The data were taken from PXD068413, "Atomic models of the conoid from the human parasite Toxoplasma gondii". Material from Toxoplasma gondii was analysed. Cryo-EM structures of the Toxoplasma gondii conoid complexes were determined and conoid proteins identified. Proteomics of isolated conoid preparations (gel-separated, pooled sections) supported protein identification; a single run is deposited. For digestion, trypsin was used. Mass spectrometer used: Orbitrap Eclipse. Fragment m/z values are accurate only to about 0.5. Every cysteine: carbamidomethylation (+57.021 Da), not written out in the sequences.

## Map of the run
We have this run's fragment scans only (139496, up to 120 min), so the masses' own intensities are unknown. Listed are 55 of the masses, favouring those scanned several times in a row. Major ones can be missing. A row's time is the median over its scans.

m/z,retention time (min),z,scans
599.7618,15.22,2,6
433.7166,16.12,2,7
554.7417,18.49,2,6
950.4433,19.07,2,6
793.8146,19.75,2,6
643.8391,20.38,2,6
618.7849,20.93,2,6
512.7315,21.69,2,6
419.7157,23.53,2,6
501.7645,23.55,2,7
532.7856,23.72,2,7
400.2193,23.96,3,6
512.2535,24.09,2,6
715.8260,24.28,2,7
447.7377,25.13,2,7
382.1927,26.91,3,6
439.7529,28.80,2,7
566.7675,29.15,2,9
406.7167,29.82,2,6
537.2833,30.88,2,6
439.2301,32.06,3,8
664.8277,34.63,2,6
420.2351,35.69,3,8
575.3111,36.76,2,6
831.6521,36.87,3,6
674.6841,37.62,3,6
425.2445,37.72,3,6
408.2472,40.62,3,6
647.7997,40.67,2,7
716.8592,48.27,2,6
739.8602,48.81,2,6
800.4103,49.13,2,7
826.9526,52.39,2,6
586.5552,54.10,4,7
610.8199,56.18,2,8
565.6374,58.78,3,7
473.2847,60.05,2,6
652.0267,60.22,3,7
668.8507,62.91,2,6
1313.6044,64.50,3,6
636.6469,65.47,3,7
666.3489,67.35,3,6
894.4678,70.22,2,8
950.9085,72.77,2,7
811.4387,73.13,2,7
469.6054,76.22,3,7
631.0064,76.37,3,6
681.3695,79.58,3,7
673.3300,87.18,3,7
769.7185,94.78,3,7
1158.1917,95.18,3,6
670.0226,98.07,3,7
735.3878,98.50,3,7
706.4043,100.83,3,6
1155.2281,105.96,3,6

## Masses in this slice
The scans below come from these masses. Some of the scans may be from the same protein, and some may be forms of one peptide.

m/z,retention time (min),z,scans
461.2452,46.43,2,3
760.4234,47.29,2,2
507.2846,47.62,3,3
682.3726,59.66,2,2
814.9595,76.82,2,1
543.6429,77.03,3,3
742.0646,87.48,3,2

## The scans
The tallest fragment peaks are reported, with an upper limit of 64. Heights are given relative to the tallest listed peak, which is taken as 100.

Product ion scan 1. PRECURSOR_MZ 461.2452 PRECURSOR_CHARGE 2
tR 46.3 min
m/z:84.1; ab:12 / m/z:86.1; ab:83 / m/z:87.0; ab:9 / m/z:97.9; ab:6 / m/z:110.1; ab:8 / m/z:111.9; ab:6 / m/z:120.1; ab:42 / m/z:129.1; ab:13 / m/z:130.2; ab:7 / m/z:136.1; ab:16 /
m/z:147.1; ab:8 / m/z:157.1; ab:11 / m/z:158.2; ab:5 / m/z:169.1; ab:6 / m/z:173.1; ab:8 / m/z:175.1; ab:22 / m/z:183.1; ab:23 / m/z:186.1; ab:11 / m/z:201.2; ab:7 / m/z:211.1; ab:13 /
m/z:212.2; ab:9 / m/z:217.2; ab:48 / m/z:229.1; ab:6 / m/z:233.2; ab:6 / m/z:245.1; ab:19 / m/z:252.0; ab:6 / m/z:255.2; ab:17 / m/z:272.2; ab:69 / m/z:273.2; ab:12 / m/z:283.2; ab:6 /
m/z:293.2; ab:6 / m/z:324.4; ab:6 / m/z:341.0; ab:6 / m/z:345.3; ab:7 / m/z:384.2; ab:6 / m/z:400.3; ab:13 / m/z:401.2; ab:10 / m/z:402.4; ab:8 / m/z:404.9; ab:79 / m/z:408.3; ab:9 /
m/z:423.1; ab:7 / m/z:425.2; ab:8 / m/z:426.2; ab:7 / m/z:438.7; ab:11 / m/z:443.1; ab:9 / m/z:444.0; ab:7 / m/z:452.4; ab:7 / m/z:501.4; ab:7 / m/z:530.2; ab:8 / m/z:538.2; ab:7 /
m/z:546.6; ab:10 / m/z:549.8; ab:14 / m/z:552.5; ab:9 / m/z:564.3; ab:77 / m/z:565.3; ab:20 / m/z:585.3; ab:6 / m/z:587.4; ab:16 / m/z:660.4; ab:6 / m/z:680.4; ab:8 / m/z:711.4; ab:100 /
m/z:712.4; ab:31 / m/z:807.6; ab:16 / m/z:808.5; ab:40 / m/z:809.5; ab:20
Rank 1: LPFYEPR [very high, 99%]
Annotation: y1 (175.1) | y2 (272.2) | y4 (564.3) | y5 (711.4) | y6 (808.5) | y6^2 (404.9) | b2 (211.1) | y1-18 (157.1) | y2-17 (255.2) | y3-17 (384.2) | a2 (183.1) | prec-18^2 (452.4) | immonium F (120.1) | immonium Y (136.1) | y4 isotope (565.3) | y5 isotope (712.4) | y6 isotope (809.5)

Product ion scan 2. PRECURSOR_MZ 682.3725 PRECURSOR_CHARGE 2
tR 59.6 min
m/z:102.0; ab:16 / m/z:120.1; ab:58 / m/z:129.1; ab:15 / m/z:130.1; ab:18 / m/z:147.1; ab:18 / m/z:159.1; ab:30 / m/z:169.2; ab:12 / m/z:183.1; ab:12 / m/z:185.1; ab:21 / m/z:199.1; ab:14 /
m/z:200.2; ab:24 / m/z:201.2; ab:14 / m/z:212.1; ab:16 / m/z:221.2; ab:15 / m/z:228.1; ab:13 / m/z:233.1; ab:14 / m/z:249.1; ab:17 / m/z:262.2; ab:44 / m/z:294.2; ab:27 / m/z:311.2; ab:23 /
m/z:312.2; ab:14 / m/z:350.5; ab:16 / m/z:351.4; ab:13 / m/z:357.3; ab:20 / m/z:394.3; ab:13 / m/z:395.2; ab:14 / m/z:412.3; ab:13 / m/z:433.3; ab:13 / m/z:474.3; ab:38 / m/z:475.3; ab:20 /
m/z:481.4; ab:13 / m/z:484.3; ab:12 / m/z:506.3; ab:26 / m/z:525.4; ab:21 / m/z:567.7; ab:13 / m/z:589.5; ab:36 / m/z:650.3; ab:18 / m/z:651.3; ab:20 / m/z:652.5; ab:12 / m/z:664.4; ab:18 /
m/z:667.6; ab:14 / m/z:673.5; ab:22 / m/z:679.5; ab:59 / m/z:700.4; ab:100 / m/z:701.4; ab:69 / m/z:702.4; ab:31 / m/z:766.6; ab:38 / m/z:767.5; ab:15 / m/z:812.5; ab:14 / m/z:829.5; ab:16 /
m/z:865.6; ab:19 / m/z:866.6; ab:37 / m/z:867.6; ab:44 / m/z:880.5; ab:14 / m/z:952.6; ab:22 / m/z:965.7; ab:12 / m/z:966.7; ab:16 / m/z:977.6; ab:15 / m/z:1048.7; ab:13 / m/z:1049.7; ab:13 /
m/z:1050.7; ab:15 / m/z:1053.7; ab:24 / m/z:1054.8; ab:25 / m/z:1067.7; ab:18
Rank 1: NPVTWSPPQPLK [very high, 99%]
Annotation: y1 (147.1) | y3 (357.3) | y6 (679.5) | y7 (766.6) | y8 (952.6) | y9 (1053.7) | b2 (212.1) | b3 (311.2) | b4 (412.3) | y1-18 (129.1) | b3-17 (294.2) | b4-18 (394.3) | b4-17 (395.2) | prec-18^2 (673.5) | immonium W (159.1) | y7 isotope (767.5)

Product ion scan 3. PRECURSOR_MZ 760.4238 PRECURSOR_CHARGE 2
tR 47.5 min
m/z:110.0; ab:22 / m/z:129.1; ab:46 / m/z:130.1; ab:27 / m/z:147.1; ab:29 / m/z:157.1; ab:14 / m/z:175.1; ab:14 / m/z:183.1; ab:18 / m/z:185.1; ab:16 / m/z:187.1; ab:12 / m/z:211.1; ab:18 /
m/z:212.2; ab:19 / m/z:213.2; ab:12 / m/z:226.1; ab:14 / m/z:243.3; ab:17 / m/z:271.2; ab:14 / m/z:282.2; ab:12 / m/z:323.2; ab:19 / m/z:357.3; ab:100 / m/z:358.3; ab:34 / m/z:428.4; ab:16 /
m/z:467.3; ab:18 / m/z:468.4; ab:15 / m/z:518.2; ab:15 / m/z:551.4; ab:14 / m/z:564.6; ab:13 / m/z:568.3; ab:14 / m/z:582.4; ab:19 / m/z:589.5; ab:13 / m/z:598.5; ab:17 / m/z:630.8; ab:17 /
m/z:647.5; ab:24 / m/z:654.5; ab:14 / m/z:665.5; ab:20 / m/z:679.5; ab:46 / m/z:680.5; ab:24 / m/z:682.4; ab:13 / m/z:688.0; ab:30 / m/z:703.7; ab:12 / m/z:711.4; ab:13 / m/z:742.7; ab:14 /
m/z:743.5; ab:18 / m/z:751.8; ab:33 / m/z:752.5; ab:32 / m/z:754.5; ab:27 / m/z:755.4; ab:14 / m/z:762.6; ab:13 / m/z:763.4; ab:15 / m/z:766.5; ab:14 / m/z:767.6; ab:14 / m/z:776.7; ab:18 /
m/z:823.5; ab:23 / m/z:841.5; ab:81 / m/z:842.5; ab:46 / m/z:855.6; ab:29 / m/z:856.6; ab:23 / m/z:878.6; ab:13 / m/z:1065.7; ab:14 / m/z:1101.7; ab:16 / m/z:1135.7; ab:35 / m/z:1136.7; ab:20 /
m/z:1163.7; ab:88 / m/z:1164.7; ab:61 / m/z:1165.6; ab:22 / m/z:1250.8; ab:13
Relative to scan 2, this peptide measures about 156.10 Da heavier. The peaks in common include that scan's y1, y3, y6 and y7. Shifted by that mass: scan 2's b3 to 467.3 (b4 here), b4 to 568.3 (b5 here).
Rank 1: RNPVTWSPPQPLK [very high, 99%]
Annotation: y1 (147.1) | y3 (357.3) | y5 (582.4) | y6 (679.5) | y7 (766.5) | b2 (271.2) | b4 (467.3) | b5 (568.3) | b6 (754.5) | b7 (841.5) | b10 (1163.7) | b5-17 (551.4) | b7-18 (823.5) | a1 (129.1) | a2 or y2-17 (243.3) | y10-17 or a10 (1135.7) | prec-18^2 (751.8) | y3 isotope (358.3) | y6 isotope (680.5) | b6 isotope (755.4) | b7 isotope (842.5) | b10 isotope (1164.7)

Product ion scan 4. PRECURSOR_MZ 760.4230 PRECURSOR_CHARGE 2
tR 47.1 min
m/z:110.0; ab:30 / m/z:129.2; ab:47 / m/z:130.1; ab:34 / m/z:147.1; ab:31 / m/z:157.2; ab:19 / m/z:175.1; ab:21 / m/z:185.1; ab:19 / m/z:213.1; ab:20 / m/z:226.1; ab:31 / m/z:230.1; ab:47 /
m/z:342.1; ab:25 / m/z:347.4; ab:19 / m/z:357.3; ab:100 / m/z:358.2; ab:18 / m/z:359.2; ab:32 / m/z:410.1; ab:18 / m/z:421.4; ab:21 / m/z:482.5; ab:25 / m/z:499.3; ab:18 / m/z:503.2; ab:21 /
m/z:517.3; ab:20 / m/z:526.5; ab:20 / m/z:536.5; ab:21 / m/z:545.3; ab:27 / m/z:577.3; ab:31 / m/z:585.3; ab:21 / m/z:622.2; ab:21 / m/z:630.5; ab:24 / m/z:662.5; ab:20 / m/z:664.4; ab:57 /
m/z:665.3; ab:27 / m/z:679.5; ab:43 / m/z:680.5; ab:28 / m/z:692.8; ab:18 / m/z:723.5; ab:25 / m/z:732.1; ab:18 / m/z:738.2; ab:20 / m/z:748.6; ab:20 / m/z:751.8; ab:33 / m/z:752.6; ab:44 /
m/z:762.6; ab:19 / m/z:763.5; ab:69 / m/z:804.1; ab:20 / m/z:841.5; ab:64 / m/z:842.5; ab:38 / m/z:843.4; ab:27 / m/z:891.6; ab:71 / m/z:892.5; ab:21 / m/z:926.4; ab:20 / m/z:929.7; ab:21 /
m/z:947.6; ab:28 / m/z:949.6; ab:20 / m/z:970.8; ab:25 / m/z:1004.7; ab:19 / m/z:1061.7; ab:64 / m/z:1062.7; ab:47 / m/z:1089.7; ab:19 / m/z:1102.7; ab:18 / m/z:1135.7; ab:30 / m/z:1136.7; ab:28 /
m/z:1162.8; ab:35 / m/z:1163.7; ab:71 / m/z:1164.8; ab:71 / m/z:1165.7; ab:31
Same precursor as scan 3 and at about the same time. Shared peaks include scan 3's b7, b10, y1, y3 and y6.
Rank 1: RNPVTWSPPQPLK [high, 90%]
Annotation: y1 (147.1) | y3 (357.3) | y6 (679.5) | b7 (841.5) | b7^2 (421.4) | b10 (1163.7) | a1 (129.2) | prec-18^2 (751.8) | y3 isotope (358.2) | b7 isotope (842.5)

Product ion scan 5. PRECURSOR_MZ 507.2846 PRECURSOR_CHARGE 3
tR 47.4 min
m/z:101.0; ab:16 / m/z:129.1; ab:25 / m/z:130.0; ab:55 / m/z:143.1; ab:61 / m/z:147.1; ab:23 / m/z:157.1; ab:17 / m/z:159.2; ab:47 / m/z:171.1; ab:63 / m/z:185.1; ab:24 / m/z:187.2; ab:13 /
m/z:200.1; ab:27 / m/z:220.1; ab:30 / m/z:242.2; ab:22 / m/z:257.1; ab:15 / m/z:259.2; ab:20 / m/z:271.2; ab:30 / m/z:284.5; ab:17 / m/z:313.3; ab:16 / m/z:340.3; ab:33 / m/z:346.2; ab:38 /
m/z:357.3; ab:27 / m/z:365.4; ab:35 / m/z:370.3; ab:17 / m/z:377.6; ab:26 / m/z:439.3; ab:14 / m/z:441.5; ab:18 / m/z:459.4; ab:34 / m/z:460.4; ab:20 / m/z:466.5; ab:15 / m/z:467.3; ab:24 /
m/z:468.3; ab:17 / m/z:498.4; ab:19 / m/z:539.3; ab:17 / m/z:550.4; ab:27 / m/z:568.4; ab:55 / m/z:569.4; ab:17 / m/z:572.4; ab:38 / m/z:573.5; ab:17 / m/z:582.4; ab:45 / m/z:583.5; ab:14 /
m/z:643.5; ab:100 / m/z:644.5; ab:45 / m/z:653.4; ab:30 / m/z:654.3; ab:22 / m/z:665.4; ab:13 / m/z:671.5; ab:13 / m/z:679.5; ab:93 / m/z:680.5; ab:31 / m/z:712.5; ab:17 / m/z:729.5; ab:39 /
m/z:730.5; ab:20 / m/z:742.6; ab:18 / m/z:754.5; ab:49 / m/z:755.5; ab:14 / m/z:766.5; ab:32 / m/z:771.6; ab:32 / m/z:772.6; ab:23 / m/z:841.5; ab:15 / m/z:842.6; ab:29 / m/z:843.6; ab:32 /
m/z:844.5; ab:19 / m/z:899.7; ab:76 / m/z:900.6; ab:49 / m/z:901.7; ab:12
The same neutral mass as scan 4, in a different charge state and at about the same time. The peaks in common include scan 4's b7, y1, y3 and y6.
Rank 1: RNPVTWSPPQPLK [very high, 99%]
Annotation: y1 (147.1) | y3 (357.3) | y5 (582.4) | y6 (679.5) | y7 (766.5) | b2 (271.2) | b4 (467.3) | b5 (568.4) | b6 (754.5) | b7 (841.5) | b5-18 (550.4) | a4 (439.3) | y6^2 or a3 (340.3) | immonium W (159.2) | b5 isotope (569.4) | y5 isotope (583.5) | y6 isotope (680.5) | b6 isotope (755.5)

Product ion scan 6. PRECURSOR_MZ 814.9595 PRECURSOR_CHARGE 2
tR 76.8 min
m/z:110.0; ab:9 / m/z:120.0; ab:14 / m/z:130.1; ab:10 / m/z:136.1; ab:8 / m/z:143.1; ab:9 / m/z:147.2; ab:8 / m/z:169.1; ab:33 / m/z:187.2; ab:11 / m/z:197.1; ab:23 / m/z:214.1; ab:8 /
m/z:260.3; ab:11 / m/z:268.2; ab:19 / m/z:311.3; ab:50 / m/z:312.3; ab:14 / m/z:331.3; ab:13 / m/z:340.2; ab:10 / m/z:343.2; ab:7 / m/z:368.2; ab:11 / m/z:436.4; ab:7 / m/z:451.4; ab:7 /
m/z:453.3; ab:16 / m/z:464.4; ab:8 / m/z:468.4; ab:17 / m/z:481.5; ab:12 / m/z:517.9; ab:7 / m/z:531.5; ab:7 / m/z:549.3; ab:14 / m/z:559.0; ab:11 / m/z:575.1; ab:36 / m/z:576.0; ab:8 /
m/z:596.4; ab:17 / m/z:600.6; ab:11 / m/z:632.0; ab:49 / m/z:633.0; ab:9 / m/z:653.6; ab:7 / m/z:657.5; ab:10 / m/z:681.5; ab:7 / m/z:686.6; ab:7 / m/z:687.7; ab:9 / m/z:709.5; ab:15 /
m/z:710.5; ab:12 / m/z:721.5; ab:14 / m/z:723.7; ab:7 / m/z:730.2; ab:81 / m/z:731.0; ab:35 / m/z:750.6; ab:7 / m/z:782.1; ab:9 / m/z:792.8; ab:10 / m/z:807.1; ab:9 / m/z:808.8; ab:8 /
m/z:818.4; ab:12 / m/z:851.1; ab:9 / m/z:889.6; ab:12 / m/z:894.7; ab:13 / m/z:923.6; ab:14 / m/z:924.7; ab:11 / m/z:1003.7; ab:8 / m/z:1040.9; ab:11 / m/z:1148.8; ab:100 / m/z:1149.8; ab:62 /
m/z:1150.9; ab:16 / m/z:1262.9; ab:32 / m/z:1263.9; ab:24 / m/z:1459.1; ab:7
Rank 1: GLPVNPQDVLQHALK [very high, 99%]
Annotation: y1 (147.2) | y2 (260.3) | y3 (331.3) | y4 (468.4) | y5 (596.4) | y6 (709.5) | y8 (923.6) | y10 (1148.8) | y10^2 (575.1) | y11 (1262.9) | y11^2 (632.0) | y12^2 (681.5) | y13^2 (730.2) | b3 (268.2) | b5 (481.5) | y1-17 (130.1) | y4-17 (451.4) | b5-17 (464.4) | a2 (143.1) | a5 (453.3) | immonium H (110.0) | y10 isotope (1149.8) | y11 isotope (1263.9)

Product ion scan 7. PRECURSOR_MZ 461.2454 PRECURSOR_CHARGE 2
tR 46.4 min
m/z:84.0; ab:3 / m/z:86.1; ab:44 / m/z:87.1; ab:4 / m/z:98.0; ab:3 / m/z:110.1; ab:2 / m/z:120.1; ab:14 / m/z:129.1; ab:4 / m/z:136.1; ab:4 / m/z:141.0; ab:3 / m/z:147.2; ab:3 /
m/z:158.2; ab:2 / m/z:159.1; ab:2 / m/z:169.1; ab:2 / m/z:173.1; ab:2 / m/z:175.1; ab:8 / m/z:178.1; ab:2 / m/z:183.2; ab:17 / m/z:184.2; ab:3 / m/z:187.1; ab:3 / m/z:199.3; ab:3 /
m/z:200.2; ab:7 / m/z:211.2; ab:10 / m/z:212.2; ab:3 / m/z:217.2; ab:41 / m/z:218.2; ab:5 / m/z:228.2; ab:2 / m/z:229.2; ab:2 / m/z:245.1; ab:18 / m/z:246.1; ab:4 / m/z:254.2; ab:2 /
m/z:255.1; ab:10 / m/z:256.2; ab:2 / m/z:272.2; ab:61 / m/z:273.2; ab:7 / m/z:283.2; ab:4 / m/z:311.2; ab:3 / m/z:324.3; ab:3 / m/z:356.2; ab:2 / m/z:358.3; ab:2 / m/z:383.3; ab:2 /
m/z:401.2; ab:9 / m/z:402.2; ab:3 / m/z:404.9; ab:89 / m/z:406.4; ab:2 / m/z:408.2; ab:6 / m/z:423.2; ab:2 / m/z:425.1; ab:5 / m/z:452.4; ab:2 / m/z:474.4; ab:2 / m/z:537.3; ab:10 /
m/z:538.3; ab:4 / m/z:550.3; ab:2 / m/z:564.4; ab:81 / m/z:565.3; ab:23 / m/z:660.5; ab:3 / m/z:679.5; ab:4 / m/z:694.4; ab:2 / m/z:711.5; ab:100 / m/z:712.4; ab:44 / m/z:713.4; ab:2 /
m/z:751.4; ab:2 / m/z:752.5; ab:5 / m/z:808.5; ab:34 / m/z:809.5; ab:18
Same precursor as scan 1 and at about the same time. Shared peaks include scan 1's b2, y1, y2, y4, y5, y6 and y6^2.
Rank 1: LPFYEPR [very high, 99%]
Annotation: y1 (175.1) | y2 (272.2) | y3 (401.2) | y4 (564.4) | y5 (711.5) | y5^2 (356.2) | y6 (808.5) | y6^2 (404.9) | b2 (211.2) | b3 (358.3) | y1-17 (158.2) | y2-18 (254.2) | y2-17 (255.1) | y3-18 (383.3) | y5-17 (694.4) | a2 (183.2) | immonium F (120.1) | immonium Y (136.1) | y3 isotope (402.2) | y4 isotope (565.3) | y5 isotope (712.4) | y6 isotope (809.5)

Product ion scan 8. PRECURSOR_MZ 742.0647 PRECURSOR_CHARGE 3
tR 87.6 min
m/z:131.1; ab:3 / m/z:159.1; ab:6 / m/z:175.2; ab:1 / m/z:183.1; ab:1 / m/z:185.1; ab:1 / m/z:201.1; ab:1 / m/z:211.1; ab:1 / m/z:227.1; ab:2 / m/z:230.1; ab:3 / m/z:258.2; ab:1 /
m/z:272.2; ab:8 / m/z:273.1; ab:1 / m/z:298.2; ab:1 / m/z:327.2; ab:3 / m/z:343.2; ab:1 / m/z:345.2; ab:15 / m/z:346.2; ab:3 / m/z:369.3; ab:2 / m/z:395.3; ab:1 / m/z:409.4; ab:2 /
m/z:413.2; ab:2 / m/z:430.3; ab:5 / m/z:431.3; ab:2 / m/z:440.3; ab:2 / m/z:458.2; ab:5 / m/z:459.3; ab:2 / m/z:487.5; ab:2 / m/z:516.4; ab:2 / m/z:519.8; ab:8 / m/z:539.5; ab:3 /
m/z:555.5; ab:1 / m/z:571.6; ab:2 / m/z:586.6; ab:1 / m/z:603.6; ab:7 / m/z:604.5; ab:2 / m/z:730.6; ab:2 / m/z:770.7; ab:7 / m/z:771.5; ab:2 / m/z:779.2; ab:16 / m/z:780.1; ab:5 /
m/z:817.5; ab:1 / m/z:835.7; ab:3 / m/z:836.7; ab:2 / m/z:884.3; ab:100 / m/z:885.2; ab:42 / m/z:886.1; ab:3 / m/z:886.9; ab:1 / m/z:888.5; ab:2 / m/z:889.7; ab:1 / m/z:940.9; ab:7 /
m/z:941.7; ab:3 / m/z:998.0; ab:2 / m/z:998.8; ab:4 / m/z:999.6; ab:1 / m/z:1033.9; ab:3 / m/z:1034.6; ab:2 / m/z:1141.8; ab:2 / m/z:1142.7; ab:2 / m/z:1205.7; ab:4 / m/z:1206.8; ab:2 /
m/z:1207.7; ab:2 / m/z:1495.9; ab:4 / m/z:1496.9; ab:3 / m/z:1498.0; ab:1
Rank 1: SAADIPLPPVADRLPFYEPR [very high, 99%]
Annotation: y2 (272.2) | y8^2 (539.5) | y13^2 (779.2) | y13^3 (519.8) | y14^2 (835.7) | y15^2 (884.3) | y17^2 (998.0) | b2 (159.1) | b3 (230.1) | b4 (345.2) | b5 (458.2) | b4-18 (327.2) | b15-18 (1495.9) | a2 (131.1) | a5 (430.3) | b5 isotope (459.3) | b15-18 isotope (1496.9)

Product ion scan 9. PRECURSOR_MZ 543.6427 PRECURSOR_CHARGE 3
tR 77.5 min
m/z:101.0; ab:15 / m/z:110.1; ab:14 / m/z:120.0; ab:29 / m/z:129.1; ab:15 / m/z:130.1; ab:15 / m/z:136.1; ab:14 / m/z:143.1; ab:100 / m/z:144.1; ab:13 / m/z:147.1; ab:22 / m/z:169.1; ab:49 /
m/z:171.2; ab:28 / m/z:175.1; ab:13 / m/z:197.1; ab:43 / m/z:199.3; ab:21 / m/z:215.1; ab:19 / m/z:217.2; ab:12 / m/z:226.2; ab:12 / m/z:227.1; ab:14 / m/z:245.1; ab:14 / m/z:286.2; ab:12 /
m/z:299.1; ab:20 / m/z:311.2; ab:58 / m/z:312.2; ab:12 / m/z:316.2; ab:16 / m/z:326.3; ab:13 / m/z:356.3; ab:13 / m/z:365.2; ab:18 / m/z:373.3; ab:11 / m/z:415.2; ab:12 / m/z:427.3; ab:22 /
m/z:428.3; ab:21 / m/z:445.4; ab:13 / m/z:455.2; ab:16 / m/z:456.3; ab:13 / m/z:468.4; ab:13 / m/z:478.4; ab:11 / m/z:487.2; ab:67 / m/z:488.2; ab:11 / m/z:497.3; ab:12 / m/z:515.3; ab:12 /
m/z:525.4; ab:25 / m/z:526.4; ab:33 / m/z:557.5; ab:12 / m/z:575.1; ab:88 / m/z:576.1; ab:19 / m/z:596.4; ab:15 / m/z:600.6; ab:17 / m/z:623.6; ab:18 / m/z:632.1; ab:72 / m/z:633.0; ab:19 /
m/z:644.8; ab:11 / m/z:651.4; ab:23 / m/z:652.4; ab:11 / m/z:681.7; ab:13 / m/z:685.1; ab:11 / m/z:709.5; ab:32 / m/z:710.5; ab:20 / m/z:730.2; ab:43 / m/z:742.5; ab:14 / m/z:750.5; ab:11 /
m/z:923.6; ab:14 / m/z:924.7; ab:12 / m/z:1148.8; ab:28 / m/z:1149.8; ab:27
Same neutral mass as scan 6, at another charge. Shared peaks include scan 6's y5, y6, y8, y10, y10^2, y11^2, y12^2 and y13^2.
Rank 1: GLPVNPQDVLQHALK [very high, 99%]
Annotation: y1 (147.1) | y4 (468.4) | y5 (596.4) | y6 (709.5) | y8 (923.6) | y9^2 (526.4) | y10 (1148.8) | y10^2 (575.1) | y11^2 (632.1) | y12^2 (681.7) | y13^2 (730.2) | y13^3 (487.2) | b2 (171.2) | y1-18 (129.1) | a2 (143.1) | immonium H (110.1)

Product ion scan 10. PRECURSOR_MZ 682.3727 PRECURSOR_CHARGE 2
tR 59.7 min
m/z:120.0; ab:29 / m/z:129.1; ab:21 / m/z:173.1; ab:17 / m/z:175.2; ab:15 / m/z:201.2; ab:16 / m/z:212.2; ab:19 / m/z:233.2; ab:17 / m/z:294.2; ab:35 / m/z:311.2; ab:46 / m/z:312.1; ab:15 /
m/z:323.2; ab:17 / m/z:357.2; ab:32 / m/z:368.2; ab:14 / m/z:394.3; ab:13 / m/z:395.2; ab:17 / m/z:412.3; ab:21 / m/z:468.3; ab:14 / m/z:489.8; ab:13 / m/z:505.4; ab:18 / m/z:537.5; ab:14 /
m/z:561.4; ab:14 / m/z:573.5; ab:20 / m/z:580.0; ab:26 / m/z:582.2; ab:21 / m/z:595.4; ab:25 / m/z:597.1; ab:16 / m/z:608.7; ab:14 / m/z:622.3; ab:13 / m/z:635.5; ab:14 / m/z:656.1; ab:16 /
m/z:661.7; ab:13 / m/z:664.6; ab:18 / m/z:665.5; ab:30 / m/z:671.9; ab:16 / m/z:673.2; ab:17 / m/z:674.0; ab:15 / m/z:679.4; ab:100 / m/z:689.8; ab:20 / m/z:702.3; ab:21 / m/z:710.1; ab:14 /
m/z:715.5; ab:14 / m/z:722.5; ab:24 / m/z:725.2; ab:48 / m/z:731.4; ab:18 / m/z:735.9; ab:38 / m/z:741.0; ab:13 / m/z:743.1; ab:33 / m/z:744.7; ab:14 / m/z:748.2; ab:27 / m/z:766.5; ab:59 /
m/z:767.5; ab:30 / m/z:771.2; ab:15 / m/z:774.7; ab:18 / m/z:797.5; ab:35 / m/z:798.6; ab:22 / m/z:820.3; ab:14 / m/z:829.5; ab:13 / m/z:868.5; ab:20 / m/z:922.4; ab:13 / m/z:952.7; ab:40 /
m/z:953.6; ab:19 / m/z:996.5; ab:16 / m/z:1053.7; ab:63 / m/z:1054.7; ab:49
The same precursor as scan 2 and at about the same time. The peaks in common include that scan's b2, b3, b4, y3, y6, y7, y8 and y9.
Rank 1: NPVTWSPPQPLK [very high, 99%]
Annotation: y3 (357.2) | y6 (679.4) | y7 (766.5) | y8 (952.7) | y9 (1053.7) | b2 (212.2) | b3 (311.2) | b4 (412.3) | y1-18 (129.1) | b3-17 (294.2) | b4-18 (394.3) | b4-17 (395.2) | y7 isotope (767.5) | y8 isotope (953.6) | y9 isotope (1054.7)

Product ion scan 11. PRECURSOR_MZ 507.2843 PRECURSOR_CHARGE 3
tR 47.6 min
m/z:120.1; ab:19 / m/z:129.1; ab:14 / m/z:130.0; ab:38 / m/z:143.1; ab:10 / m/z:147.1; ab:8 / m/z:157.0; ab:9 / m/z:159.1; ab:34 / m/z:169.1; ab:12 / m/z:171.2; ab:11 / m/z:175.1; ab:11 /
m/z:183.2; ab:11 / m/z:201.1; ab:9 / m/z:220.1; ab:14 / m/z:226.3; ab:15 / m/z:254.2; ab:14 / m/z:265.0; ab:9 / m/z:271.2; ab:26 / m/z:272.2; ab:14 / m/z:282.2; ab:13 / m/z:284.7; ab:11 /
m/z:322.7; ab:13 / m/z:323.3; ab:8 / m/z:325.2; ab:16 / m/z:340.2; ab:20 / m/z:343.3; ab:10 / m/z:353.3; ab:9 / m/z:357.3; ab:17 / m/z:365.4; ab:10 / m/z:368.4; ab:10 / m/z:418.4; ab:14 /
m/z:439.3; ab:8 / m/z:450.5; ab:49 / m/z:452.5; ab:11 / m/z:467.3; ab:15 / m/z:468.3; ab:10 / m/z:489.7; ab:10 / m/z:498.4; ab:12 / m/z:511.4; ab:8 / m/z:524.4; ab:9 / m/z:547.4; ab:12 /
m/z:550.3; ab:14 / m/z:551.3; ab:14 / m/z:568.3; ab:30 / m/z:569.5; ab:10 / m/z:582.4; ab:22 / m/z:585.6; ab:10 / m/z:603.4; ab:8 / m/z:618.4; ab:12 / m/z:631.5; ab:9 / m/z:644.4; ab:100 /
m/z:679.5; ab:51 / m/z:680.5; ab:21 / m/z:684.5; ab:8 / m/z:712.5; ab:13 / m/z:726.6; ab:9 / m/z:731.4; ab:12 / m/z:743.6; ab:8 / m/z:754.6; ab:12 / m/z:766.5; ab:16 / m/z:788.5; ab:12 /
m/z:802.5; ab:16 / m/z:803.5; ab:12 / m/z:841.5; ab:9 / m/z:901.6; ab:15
The same neutral mass as scan 4, in a different charge state and at about the same time. Shared peaks include scan 4's b7, y1, y3 and y6.
Rank 1: RNPVTWSPPQPLK [very high, 99%]
Annotation: y1 (147.1) | y3 (357.3) | y5 (582.4) | y6 (679.5) | y7 (766.5) | b2 (271.2) | b4 (467.3) | b5 (568.3) | b7 (841.5) | b2-17 (254.2) | b5-18 (550.3) | a4 (439.3) | a1 or y1-18 (129.1) | immonium W (159.1) | b5 isotope (569.5) | y6 isotope (680.5)

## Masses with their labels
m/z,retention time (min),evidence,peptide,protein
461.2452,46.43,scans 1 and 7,LPFYEPR,Uncharacterized protein (A0A125YIW9)
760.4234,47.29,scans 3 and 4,RNPVTWSPPQPLK,Uncharacterized protein (A0A125YIW9)
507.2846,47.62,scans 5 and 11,RNPVTWSPPQPLK,Uncharacterized protein (A0A125YIW9)
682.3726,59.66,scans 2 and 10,NPVTWSPPQPLK,Uncharacterized protein (A0A125YIW9)
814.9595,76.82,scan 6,GLPVNPQDVLQHALK,Uncharacterized protein (A0A125YIW9)
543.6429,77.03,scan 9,GLPVNPQDVLQHALK,Uncharacterized protein (A0A125YIW9)
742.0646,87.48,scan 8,SAADIPLPPVADRLPFYEPR,Uncharacterized protein (A0A125YIW9)

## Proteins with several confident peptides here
- Scans 1, 2, 3, 4, 5, 6, 7, 8, 9, 10 and 11: 5 peptides of Uncharacterized protein (TGME49_246720, A0A125YIW9). These scans cover residues 235-282 of its 502 residues.